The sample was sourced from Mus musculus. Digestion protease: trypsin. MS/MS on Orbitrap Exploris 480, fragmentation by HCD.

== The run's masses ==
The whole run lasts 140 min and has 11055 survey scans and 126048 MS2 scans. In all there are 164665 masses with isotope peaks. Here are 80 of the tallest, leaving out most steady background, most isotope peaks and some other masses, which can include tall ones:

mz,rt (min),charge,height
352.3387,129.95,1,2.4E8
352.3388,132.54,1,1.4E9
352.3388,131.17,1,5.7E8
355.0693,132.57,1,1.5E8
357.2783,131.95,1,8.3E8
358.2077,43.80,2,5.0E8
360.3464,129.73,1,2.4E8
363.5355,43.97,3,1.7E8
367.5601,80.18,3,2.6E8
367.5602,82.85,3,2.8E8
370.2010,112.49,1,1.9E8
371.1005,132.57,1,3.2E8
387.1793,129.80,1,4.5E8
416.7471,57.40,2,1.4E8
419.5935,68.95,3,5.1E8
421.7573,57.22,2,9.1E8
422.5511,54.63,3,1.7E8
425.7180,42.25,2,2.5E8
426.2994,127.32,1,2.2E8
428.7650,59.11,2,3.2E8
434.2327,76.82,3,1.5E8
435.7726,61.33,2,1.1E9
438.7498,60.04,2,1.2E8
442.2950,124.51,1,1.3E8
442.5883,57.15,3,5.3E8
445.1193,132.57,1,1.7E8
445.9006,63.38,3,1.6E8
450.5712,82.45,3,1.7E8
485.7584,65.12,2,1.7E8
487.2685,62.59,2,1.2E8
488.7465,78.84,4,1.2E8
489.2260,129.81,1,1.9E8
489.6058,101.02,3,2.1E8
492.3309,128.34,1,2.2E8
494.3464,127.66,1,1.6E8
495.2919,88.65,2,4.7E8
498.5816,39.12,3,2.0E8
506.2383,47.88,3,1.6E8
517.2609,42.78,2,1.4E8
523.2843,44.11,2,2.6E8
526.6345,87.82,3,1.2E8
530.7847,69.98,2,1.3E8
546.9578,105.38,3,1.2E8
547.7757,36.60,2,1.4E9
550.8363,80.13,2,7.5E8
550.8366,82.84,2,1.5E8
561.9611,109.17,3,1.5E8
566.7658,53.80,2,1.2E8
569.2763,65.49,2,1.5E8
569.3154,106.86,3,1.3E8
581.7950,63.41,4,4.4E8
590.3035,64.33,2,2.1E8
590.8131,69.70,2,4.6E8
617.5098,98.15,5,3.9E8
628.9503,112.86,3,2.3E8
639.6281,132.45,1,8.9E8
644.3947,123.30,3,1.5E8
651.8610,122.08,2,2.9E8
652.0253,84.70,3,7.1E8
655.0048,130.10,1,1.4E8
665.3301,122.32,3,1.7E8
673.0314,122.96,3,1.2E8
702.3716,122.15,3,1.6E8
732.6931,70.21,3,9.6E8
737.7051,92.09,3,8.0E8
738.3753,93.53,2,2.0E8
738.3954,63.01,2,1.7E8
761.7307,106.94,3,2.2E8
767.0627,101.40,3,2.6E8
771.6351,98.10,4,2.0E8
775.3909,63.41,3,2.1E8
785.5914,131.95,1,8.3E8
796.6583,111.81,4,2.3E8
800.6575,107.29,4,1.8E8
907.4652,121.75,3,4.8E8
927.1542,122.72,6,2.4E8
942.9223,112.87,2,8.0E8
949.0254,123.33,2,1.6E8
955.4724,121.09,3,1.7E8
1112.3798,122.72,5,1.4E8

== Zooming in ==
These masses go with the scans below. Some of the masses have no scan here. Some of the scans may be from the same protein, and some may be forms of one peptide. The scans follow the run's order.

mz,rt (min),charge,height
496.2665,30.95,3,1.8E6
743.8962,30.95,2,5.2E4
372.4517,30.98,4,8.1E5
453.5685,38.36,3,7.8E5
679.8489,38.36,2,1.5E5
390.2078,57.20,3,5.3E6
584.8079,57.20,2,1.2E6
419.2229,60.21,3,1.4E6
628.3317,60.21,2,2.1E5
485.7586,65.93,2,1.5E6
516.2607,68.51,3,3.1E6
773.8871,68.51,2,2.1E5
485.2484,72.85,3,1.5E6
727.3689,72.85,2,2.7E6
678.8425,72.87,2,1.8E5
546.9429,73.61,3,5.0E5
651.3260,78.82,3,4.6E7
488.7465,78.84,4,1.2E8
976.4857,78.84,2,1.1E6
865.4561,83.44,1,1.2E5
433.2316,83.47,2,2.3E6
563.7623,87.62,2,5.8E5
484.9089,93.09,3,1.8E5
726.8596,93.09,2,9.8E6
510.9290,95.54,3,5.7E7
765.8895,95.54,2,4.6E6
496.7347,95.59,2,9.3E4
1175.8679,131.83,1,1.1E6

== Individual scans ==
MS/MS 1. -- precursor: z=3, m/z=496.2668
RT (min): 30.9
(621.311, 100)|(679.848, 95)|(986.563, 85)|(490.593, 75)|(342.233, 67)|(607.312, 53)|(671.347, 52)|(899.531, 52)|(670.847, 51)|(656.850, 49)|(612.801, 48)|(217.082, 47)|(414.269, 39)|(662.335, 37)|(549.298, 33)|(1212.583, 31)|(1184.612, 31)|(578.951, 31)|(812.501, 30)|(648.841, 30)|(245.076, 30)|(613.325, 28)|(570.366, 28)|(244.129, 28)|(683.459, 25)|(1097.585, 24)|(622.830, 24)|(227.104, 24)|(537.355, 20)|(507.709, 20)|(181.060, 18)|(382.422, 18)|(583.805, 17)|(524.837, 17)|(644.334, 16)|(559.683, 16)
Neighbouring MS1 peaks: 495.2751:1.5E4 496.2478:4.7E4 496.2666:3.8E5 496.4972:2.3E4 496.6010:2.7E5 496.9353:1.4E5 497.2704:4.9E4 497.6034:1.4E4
Peak identities: 414.269 (y4), 570.366 (y5 +R), 683.459 (y6 +L), 342.233 (y6^2+), 812.501 (y7 +E), 899.531 (y8 +S), 986.563 (y9 +S), 679.848 (y12^2+ +DEQ), 244.129 (b2 +KD), 621.311 (b11^2+), 670.847 (b12^2+ +V), 1097.585 (y10-NH3), 549.298 (y10-NH3^2+), 613.325 (y11-H2O^2+), 227.104 (b2-NH3), 612.801 (b11-NH3^2+), 662.335 (b12-NH3^2+), 490.593 (prec-NH3^3+), 217.082 (int. SE), 245.076 (int. DE), 671.347 (b12^2+ M+1)
Possible peptides:
* KDEQSSELRPAVK, confident
From: Myelin protein P0 (Mpz, A0A5F8MPM4)

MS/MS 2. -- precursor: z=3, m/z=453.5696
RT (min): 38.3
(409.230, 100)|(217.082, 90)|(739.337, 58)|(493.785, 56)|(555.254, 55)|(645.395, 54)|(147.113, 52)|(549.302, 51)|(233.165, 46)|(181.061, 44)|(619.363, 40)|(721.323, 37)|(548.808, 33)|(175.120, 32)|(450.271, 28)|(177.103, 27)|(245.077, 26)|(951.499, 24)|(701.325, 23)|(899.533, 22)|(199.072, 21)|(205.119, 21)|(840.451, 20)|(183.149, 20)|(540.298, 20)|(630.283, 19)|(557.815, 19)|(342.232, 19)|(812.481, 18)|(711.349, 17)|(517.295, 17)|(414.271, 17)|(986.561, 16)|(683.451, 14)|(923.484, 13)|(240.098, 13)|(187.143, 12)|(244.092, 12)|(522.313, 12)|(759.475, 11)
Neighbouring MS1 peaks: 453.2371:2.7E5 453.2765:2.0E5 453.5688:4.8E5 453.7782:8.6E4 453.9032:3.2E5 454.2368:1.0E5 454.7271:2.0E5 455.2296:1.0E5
Against scan 1, this peptide measures about 128.09 Da lighter. Recurring here: that scan's y4, y6, y6^2+, y8 and y9.
Peak identities: 147.113 (y1 +K), 414.271 (y4 +PAV), 683.451 (y6 +LR), 342.232 (y6^2+), 899.533 (y8 +SE), 450.271 (y8^2+), 986.561 (y9 +S), 493.785 (y9^2+), 557.815 (y10^2+ +Q), 245.077 (b2 +DE), 548.808 (y10-H2O^2+), 549.302 (y10-NH3^2+), 217.082 (a2)
Possible peptides:
* DEQSSELRPAVK, confident
From: Myelin protein P0 (Mpz, A0A5F8MPM4)

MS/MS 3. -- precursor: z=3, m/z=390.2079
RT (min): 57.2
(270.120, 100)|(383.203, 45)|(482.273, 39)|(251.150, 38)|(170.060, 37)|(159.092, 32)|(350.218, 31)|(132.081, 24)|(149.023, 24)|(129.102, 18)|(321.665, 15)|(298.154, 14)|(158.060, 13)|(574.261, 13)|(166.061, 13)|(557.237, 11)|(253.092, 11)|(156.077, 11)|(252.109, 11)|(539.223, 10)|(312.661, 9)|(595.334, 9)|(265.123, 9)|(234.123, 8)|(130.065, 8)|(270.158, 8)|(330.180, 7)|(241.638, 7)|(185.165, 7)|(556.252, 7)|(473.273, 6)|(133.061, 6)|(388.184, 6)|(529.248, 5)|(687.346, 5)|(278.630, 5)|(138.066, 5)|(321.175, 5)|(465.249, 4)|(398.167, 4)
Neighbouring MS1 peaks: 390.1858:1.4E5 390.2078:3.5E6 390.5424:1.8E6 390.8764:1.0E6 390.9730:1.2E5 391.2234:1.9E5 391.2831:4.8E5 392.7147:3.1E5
Peak identities: 133.061 (y1 +N), 270.120 (y2 +H), 383.203 (y3 +I), 482.273 (y4 +V), 241.638 (y4^2+), 574.261 (b5), 687.346 (b6 +I), 252.109 (y2-H2O), 253.092 (y2-NH3), 465.249 (y4-NH3), 298.154 (b2-NH3), 556.252 (b5-H2O), 557.237 (b5-NH3), 278.630 (b5-H2O^2+), 251.150 (int. IH), 350.218 (int. VIH), 388.184 (int. KDGS), 159.092 (imm W)
Possible peptides:
* WKDGSIVIHN, confident
From: Myelin protein P0 (Mpz, A0A5F8MPM4)

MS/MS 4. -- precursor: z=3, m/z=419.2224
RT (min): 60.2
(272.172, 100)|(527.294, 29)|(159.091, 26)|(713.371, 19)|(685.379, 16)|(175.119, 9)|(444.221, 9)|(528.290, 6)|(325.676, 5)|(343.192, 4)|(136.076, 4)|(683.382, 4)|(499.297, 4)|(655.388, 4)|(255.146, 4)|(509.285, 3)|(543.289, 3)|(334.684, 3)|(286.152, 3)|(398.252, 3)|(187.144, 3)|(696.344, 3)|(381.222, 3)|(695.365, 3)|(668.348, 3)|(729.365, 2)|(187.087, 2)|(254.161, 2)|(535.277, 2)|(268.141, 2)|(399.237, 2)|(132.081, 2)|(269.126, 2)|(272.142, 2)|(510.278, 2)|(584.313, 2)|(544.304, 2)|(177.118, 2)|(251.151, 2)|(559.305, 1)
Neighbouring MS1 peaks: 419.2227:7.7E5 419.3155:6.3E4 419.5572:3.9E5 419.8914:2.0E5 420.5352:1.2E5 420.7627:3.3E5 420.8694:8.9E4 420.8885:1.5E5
Peak identities: 175.119 (y1 +R), 272.172 (y2 +P), 444.221 (y4 +GD), 543.289 (y5 +V), 729.365 (y6 +W), 286.152 (b2 +ER), 399.237 (b3 +I), 527.294 (b4 +Q), 713.371 (b5 +W), 254.161 (y2-H2O), 255.146 (y2-NH3), 268.141 (b2-H2O), 269.126 (b2-NH3), 381.222 (b3-H2O), 509.285 (b4-H2O), 695.365 (b5-H2O), 696.344 (b5-NH3), 499.297 (a4), 685.379 (a5), 398.252 (int. RIQ), 159.091 (imm W)
Possible peptides:
* ERIQWVGDPR, confident
From: Myelin protein P0 (Mpz, A0A5F8MPM4)

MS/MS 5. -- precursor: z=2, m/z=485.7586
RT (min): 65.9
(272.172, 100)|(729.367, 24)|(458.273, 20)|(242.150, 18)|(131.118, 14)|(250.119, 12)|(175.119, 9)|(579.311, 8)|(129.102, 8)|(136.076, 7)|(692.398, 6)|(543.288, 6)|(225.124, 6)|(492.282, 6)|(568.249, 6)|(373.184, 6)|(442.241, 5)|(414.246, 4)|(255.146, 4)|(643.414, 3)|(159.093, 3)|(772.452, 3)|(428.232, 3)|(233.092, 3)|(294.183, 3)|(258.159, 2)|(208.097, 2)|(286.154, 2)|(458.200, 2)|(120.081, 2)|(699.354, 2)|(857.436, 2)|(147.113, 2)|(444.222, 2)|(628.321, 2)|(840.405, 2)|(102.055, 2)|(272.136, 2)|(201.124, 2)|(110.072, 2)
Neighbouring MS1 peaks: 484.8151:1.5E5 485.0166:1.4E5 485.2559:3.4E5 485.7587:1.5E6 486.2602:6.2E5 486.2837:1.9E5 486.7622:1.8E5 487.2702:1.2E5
Against scan 4, the neutral mass is about 285.14 Da lighter. Shared peaks include that scan's y1, y2, y4, y5 and y6. Shifted by that mass: scan 4's b4 to 242.150 (b2 here), b5 to 428.232 (b3 here).
Peak identities: 175.119 (y1 +R), 272.172 (y2 +P), 444.222 (y4 +GD), 543.288 (y5 +V), 729.367 (y6 +W), 857.436 (y7 +Q), 242.150 (b2 +IQ), 428.232 (b3 +W), 699.354 (b6 +VGD), 255.146 (y2-NH3), 840.405 (y7-NH3), 225.124 (b2-NH3), 258.159 (int. WV-CO), 286.154 (int. WV), 458.200 (int. WVGD), 159.093 (imm W)
Possible peptides:
* IQWVGDPR, confident
From: Myelin protein P0 (Mpz, A0A5F8MPM4)

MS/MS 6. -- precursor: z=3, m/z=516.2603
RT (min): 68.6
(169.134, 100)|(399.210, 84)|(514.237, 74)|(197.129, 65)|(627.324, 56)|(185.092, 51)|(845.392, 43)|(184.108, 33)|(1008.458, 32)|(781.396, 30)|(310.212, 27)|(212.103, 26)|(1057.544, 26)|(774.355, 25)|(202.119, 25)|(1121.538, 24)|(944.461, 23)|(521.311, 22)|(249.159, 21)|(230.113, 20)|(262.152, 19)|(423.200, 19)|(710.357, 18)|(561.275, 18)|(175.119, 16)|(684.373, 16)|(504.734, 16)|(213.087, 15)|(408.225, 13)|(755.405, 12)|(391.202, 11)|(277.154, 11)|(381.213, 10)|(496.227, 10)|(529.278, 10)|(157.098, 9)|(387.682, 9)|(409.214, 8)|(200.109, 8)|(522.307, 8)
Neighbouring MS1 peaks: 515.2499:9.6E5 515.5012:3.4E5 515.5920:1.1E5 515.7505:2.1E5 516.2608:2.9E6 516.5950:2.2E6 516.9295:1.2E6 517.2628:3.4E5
Peak identities: 175.119 (y1 +R), 262.152 (y2 +S), 399.210 (y3 +H), 200.109 (y3^2+), 514.237 (y4 +D), 627.324 (y5 +L), 774.355 (y6 +M[Oxidation]), 387.682 (y6^2+), 845.392 (y7 +A), 423.200 (y7^2+), 1008.458 (y8 +Y), 504.734 (y8^2+), 1121.538 (y9 +L), 561.275 (y9^2+), 230.113 (b2 +QT), 496.227 (y4-H2O), 710.357 (y6-CH4SO), 781.396 (y7-CH4SO), 391.202 (y7-CH4SO^2+), 944.461 (y8-CH4SO), 1057.544 (y9-CH4SO), 529.278 (y9-CH4SO^2+), 212.103 (b2-H2O), 213.087 (b2-NH3), 408.225 (b4-H2O), 521.311 (b5-H2O), 684.373 (b6-H2O), 755.405 (b7-H2O), 202.119 (a2), 169.134 (int. PV-CO), 197.129 (int. PV), 249.159 (int. LY-CO), 277.154 (int. LY), 310.212 (int. PVL)
Possible peptides:
* QTPVLYAM[Oxidation]LDHSR, confident
From: Myelin protein P0 (Mpz, A0A5F8MPM4)

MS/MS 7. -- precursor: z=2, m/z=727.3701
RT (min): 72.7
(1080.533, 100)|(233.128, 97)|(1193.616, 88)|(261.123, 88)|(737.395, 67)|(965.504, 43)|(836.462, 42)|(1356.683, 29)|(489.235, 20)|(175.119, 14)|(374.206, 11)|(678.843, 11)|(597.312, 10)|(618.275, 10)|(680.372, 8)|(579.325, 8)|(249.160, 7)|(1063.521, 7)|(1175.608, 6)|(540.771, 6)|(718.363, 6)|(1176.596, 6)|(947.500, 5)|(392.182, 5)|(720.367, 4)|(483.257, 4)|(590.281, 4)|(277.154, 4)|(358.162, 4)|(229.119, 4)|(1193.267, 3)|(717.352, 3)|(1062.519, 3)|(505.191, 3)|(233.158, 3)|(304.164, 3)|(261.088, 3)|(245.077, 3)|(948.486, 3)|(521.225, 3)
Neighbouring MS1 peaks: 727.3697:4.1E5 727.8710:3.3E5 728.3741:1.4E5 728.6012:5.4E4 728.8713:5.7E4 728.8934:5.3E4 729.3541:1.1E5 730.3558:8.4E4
Peak identities: 175.119 (y1 +R), 304.164 (y2 +E), 579.325 (y4 +FK), 680.372 (y5 +T), 737.395 (y6 +G), 836.462 (y7 +V), 965.504 (y8 +E), 483.257 (y8^2+), 1080.533 (y9 +D), 540.771 (y9^2+), 1193.616 (y10 +I), 597.312 (y10^2+), 1356.683 (y11 +Y), 678.843 (y11^2+), 261.123 (b2 +PY), 374.206 (b3 +I), 489.235 (b4 +D), 618.275 (b5 +E), 717.352 (b6 +V), 720.367 (y6-NH3), 947.500 (y8-H2O), 948.486 (y8-NH3), 1062.519 (y9-H2O), 1175.608 (y10-H2O), 1176.596 (y10-NH3), 233.128 (a2), 590.281 (a5), 718.363 (prec-H2O^2+), 229.119 (int. ID), 245.077 (int. DE), 249.160 (int. YI-CO), 277.154 (int. YI), 358.162 (int. IDE), 392.182 (int. YID), 521.225 (int. YIDE)
Possible peptides:
* PYIDEVGTFKER, confident
From: Myelin protein P0 (Mpz, A0A5F8MPM4)

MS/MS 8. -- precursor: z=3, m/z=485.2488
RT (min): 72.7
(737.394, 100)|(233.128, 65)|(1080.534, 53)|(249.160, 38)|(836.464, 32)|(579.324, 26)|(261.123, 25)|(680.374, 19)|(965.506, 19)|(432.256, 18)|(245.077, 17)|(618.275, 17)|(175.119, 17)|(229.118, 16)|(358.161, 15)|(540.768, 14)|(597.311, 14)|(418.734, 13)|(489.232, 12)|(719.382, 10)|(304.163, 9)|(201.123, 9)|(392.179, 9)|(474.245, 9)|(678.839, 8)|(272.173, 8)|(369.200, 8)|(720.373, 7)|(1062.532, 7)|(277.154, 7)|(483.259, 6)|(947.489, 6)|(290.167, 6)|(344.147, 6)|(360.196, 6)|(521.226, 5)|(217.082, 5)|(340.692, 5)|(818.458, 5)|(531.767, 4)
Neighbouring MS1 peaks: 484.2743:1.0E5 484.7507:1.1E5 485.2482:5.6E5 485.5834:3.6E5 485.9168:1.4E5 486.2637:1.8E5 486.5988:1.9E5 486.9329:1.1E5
Same neutral mass as scan 7, in a different charge state and at about the same time. Shared peaks include scan 7's y6, y7, y8, y8^2+, y9, y9^2+, y10^2+ and y11^2+.
Peak identities: 175.119 (y1 +R), 304.163 (y2 +E), 432.256 (y3 +K), 579.324 (y4 +F), 290.167 (y4^2+), 680.374 (y5 +T), 340.692 (y5^2+), 737.394 (y6 +G), 369.200 (y6^2+), 836.464 (y7 +V), 418.734 (y7^2+), 965.506 (y8 +E), 483.259 (y8^2+), 1080.534 (y9 +D), 540.768 (y9^2+), 597.311 (y10^2+ +I), 678.839 (y11^2+ +Y), 261.123 (b2 +PY), 489.232 (b4 +ID), 618.275 (b5 +E), 719.382 (y6-H2O), 720.373 (y6-NH3), 360.196 (y6-H2O^2+), 818.458 (y7-H2O), 947.489 (y8-H2O), 474.245 (y8-H2O^2+), 1062.532 (y9-H2O), 531.767 (y9-H2O^2+), 233.128 (a2), 201.123 (int. ID-CO), 217.082 (int. DE-CO), 229.118 (int. ID), 245.077 (int. DE), 249.160 (int. YI-CO), 277.154 (int. YI), 344.147 (int. DEV), 358.161 (int. IDE), 392.179 (int. YID), 521.226 (int. YIDE)
Possible peptides:
* PYIDEVGTFKER, confident
From: Myelin protein P0 (Mpz, A0A5F8MPM4)

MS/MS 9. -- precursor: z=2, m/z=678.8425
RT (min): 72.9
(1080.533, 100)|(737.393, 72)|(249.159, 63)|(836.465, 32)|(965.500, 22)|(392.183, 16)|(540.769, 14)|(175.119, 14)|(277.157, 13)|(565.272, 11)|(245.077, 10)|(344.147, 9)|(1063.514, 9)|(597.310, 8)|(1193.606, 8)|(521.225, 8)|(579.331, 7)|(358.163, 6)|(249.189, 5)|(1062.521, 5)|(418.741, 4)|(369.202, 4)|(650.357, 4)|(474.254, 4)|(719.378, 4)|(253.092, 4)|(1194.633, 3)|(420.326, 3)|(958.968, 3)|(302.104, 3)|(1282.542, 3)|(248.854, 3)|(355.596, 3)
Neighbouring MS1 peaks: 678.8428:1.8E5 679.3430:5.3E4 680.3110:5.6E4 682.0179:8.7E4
Relative to scan 8, the neutral mass is about 97.05 Da lighter. The two peak together, so the shorter may have broken off the longer in the ion source. Recurring here: scan 8's y6, y6^2+, y7, y7^2+, y8, y9, y9^2+ and y10^2+. Moved by the same mass: that scan's b4 to 392.183 (b3 here), b5 to 521.225 (b4 here).
Peak identities: 175.119 (y1 +R), 579.331 (y4 +FKE), 737.393 (y6 +GT), 369.202 (y6^2+), 836.465 (y7 +V), 418.741 (y7^2+), 965.500 (y8 +E), 1080.533 (y9 +D), 540.769 (y9^2+), 1193.606 (y10 +I), 597.310 (y10^2+), 277.157 (b2 +YI), 392.183 (b3 +D), 521.225 (b4 +E), 719.378 (y6-H2O), 474.254 (y8-H2O^2+), 1062.521 (y9-H2O), 1063.514 (y9-NH3), 249.159 (a2), 245.077 (int. DE), 344.147 (int. DEV), 358.163 (int. IDE)
Possible peptides:
* YIDEVGTFKER, confident
From: Myelin protein P0 (Mpz, A0A5F8MPM4)

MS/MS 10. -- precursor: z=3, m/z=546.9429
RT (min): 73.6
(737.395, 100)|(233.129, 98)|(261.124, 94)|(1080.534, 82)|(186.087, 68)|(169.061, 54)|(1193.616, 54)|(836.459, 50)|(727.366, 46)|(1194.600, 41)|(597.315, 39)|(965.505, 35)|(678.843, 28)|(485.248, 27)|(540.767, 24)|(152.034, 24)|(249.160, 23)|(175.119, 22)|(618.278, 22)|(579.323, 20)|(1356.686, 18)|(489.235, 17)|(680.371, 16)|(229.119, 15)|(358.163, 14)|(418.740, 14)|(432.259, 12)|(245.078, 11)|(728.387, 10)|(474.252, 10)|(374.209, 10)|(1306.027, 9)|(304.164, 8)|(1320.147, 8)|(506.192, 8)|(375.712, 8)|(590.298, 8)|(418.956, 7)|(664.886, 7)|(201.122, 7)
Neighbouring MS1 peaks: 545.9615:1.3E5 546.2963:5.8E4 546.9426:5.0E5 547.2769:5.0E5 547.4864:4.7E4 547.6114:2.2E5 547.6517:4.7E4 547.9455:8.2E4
Compared with scan 7, this peptide measures about 185.08 Da heavier. The peaks in common include scan 7's y7, y8, y9, y9^2+, y10, y10^2+, y11 and y11^2+.
Peak identities: 175.119 (y1 +R), 304.164 (y2 +E), 432.259 (y3 +K), 579.323 (y4 +F), 680.371 (y5 +T), 737.395 (y6 +G), 836.459 (y7 +V), 418.740 (y7^2+), 965.505 (y8 +E), 1080.534 (y9 +D), 540.767 (y9^2+), 1193.616 (y10 +I), 597.315 (y10^2+), 1356.686 (y11 +Y), 678.843 (y11^2+), 727.366 (y12^2+ +P), 485.248 (y12^3+), 186.087 (b2 +GQ), 474.252 (y8-H2O^2+), 169.061 (b2-NH3), 201.122 (int. ID-CO), 229.119 (int. ID), 233.129 (int. PY-CO), 245.078 (int. DE), 261.124 (int. PY), 358.163 (int. IDE), 374.209 (int. PYI), 489.235 (int. PYID), 618.278 (int. PYIDE)
Possible peptides:
* GQPYIDEVGTFKER, confident
From: Myelin protein P0 (Mpz, A0A5F8MPM4)

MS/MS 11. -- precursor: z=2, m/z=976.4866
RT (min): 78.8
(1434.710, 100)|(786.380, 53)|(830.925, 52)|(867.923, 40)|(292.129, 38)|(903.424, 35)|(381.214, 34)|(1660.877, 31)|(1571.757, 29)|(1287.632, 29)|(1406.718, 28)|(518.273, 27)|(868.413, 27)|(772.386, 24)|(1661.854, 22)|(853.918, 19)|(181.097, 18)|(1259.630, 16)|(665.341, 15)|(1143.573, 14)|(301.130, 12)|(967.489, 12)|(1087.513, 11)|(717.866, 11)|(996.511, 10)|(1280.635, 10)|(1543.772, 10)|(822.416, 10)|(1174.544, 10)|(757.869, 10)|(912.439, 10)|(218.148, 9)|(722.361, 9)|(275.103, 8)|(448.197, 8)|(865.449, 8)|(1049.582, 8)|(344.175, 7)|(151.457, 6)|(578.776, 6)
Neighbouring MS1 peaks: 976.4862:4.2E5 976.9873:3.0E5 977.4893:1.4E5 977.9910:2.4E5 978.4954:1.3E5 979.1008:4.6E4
Peak identities: 218.148 (y2 +AK), 381.214 (y3 +Y), 518.273 (y4 +H), 665.341 (y5 +F), 865.449 (y7 +SI), 1049.582 (y9 +AI), 1660.877 (y15), 830.925 (y15^2+), 292.129 (b2 +YQ), 1087.513 (b10), 1174.544 (b11 +S), 1287.632 (b12 +I), 1434.710 (b13 +F), 717.866 (b13^2+), 1571.757 (b14 +H), 786.380 (b14^2+), 867.923 (b15^2+ +Y), 903.424 (b16^2+ +A), 822.416 (y15-NH3^2+), 275.103 (b2-NH3), 578.776 (b11-H2O^2+), 1259.630 (a12), 1543.772 (a14), 967.489 (prec-H2O^2+), 301.130 (int. HY), 448.197 (int. FHY)
Possible peptides:
* YQPEGGRDAISIFHYAK, confident
From: Myelin protein P0 (Mpz, A0A5F8MPM4)

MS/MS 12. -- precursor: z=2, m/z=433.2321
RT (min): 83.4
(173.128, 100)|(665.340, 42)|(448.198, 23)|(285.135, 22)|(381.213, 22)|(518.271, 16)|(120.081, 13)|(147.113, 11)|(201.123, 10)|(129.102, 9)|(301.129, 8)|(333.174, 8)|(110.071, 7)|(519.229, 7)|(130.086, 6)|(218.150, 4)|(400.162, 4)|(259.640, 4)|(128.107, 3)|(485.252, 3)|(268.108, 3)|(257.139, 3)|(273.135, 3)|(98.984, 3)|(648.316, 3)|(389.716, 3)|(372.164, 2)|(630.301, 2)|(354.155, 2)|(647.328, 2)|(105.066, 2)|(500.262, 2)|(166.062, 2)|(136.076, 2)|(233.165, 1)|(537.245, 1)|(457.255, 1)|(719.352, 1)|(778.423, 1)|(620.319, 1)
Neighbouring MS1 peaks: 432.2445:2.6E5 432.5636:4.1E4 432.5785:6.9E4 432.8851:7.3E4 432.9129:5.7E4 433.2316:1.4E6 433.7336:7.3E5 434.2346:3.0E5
Relative to scan 11, this peptide measures about 1086.51 Da lighter. Recurring here: that scan's y2, y3, y4 and y5. Moved by the same mass: that scan's b12 to 201.123 (b2 here), b14 to 485.252 (b4 here).
Peak identities: 147.113 (y1 +K), 218.150 (y2 +A), 381.213 (y3 +Y), 518.271 (y4 +H), 259.640 (y4^2+), 665.340 (y5 +F), 333.174 (y5^2+), 778.423 (y6 +I), 389.716 (y6^2+), 201.123 (b2 +SI), 485.252 (b4 +FH), 648.316 (b5 +Y), 719.352 (b6 +A), 129.102 (y1-H2O), 130.086 (y1-NH3), 500.262 (y4-H2O), 630.301 (b5-H2O), 173.128 (a2), 457.255 (a4), 620.319 (a5), 257.139 (int. FH-CO), 273.135 (int. HY-CO), 285.135 (int. FH), 301.129 (int. HY), 372.164 (int. HYA), 448.198 (int. FHY), 110.071 (imm H), 120.081 (imm F), 136.076 (imm Y)
Possible peptides:
* SIFHYAK, confident
From: Myelin protein P0 (Mpz, A0A5F8MPM4)

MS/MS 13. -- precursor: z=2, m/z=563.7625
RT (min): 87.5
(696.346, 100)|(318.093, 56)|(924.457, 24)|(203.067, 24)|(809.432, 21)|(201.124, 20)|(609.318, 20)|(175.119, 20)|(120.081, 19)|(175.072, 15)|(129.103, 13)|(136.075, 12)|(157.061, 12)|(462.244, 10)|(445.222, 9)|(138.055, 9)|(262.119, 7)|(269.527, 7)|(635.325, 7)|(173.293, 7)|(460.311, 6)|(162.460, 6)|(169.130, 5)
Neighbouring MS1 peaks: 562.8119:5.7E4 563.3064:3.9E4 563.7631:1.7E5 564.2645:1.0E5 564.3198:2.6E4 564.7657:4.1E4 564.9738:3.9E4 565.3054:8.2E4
Peak identities: 175.119 (y1 +R), 462.244 (y3 +TW), 609.318 (y4 +F), 696.346 (y5 +S), 809.432 (y6 +I), 924.457 (y7 +D), 203.067 (b2 +SD), 318.093 (b3 +D), 445.222 (y3-NH3), 175.072 (a2), 201.124 (int. IS), 120.081 (imm F)
Possible peptides:
* SDDISFTWR, confident
From: Myelin protein P0 (Mpz, A0A5F8MPM4)

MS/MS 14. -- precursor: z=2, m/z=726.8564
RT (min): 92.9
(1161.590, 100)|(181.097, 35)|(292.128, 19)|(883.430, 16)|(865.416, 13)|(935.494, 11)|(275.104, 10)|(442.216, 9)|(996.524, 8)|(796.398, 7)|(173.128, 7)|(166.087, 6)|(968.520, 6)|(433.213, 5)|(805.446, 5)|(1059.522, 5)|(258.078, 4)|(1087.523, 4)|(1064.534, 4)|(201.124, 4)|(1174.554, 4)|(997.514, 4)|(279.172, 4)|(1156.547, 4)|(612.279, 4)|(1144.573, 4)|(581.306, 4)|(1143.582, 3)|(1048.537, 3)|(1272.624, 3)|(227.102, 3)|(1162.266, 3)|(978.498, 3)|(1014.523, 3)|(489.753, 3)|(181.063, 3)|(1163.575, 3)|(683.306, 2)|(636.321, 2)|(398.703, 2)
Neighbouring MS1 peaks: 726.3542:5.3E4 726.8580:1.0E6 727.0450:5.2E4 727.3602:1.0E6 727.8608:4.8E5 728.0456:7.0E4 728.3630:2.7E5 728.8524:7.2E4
Relative to scan 11, this peptide measures about 499.26 Da lighter. Shared peaks include scan 11's b2, b10 and b11. Moved by the same mass, divided by the ion's charge: that scan's y15^2+ to 581.306 (y11^2+ here).
Peak identities: 166.087 (y1 +F), 279.172 (y2 +I), 935.494 (y9), 1064.534 (y10 +E), 1161.590 (y11 +P), 581.306 (y11^2+), 292.128 (b2 +YQ), 1087.523 (b10), 1174.554 (b11 +S), 1143.582 (y11-H2O), 1144.573 (y11-NH3), 1272.624 (y12-NH3), 636.321 (y12-H2O^2+), 275.104 (b2-NH3), 1156.547 (b11-H2O), 1059.522 (a10), 173.128 (int. IS-CO), 201.124 (int. IS), 227.102 (int. PE), 612.279 (int. PEGGRD)
Possible peptides:
* YQPEGGRDAISIF, confident
From: Myelin protein P0 (Mpz, A0A5F8MPM4)

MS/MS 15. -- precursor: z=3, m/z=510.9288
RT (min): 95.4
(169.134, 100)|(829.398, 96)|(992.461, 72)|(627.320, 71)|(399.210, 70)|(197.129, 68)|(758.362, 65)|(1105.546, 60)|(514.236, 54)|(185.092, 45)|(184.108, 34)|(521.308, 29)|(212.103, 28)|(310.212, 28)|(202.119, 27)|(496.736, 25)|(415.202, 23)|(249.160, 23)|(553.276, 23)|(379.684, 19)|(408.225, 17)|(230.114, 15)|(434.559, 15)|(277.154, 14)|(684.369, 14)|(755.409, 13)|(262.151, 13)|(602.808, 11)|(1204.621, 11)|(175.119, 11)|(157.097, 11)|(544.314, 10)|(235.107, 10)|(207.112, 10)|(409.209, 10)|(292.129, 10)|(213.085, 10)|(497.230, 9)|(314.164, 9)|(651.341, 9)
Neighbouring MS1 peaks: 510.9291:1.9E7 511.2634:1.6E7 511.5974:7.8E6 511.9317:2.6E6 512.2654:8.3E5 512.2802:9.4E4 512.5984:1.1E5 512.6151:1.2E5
Relative to scan 6, this peptide measures about 15.99 Da lighter. Recurring here: scan 6's b2, y1, y2, y3, y4 and y5. Shifted by that mass, divided by the ion's charge: that scan's y6 to 758.362, y6^2+ to 379.684, y7 to 829.398, y7^2+ to 415.202, y8 to 992.461.
Peak identities: 175.119 (y1 +R), 262.151 (y2 +S), 399.210 (y3 +H), 514.236 (y4 +D), 627.320 (y5 +L), 314.164 (y5^2+), 758.362 (y6 +M), 379.684 (y6^2+), 829.398 (y7 +A), 415.202 (y7^2+), 992.461 (y8 +Y), 496.736 (y8^2+), 1105.546 (y9 +L), 553.276 (y9^2+), 1204.621 (y10 +V), 602.808 (y10^2+), 651.341 (y11^2+ +P), 434.559 (y11^3+), 230.114 (b2 +QT), 212.103 (b2-H2O), 213.085 (b2-NH3), 408.225 (b4-H2O), 409.209 (b4-NH3), 521.308 (b5-H2O), 684.369 (b6-H2O), 755.409 (b7-H2O), 202.119 (a2), 169.134 (int. PV-CO), 197.129 (int. PV), 207.112 (int. YA-CO), 235.107 (int. YA), 249.160 (int. LY-CO), 277.154 (int. LY), 310.212 (int. PVL), 544.314 (int. PVLYA)
Possible peptides:
* QTPVLYAMLDHSR, confident
From: Myelin protein P0 (Mpz, A0A5F8MPM4)

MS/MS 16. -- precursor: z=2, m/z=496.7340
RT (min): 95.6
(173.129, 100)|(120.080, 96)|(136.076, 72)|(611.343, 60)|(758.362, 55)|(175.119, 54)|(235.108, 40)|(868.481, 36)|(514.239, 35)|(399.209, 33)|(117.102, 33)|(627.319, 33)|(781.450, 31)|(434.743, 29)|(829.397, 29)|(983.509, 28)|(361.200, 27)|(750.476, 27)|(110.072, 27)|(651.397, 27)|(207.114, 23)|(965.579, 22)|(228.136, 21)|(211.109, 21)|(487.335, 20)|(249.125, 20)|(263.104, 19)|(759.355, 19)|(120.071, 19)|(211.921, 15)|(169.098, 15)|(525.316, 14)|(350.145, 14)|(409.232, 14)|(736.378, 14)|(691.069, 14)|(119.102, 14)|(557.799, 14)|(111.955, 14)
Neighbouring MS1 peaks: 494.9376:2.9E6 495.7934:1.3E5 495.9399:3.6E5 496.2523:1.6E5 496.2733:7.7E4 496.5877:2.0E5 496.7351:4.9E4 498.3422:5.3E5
Compared with scan 15, this peptide measures about 538.31 Da lighter. Shared peaks include that scan's y1, y3, y4, y5, y6 and y7.
Peak identities: 175.119 (y1 +R), 399.209 (y3 +HS), 514.239 (y4 +D), 627.319 (y5 +L), 758.362 (y6 +M), 829.397 (y7 +A), 235.108 (b2 +YA), 207.114 (a2), 110.072 (imm H), 136.076 (imm Y)
Possible peptides:
* YAMLDHSR, confident
From: Myelin protein P0 (Mpz, A0A5F8MPM4)

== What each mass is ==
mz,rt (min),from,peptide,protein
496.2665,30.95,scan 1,KDEQSSELRPAVK,Mpz
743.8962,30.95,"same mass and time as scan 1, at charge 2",KDEQSSELRPAVK,Mpz
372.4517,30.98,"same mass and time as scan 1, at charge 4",KDEQSSELRPAVK,Mpz
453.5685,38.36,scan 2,DEQSSELRPAVK,Mpz
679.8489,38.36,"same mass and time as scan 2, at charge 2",DEQSSELRPAVK,Mpz
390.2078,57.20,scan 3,WKDGSIVIHN,Mpz
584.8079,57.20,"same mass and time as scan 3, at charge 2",WKDGSIVIHN,Mpz
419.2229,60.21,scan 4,ERIQWVGDPR,Mpz
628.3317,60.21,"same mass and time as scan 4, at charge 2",ERIQWVGDPR,Mpz
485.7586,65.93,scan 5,IQWVGDPR,Mpz
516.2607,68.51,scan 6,QTPVLYAM[Oxidation]LDHSR,Mpz
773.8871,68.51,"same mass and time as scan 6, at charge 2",QTPVLYAM[Oxidation]LDHSR,Mpz
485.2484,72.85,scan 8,PYIDEVGTFKER,Mpz
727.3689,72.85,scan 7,PYIDEVGTFKER,Mpz
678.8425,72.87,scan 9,YIDEVGTFKER,Mpz
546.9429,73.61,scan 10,GQPYIDEVGTFKER,Mpz
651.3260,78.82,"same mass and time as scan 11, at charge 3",YQPEGGRDAISIFHYAK,Mpz
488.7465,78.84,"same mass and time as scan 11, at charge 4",YQPEGGRDAISIFHYAK,Mpz
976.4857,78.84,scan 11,YQPEGGRDAISIFHYAK,Mpz
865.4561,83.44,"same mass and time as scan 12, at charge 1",SIFHYAK,Mpz
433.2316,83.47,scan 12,SIFHYAK,Mpz
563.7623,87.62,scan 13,SDDISFTWR,Mpz
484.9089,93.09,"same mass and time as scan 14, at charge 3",YQPEGGRDAISIF,Mpz
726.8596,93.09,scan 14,YQPEGGRDAISIF,Mpz
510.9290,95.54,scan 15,QTPVLYAMLDHSR,Mpz
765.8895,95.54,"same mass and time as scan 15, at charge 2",QTPVLYAMLDHSR,Mpz
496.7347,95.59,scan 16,YAMLDHSR,Mpz
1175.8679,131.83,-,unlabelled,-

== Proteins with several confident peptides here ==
- Scans 1, 2, 3, 4, 5, 6, 7, 8, 9, 10, 11, 12, 13, 14, 15 and 16: 14 peptides of Myelin protein P0 (Mpz, A0A5F8MPM4). These scans cover residues 59-116, 215-227 and 279-291 of its 312 residues.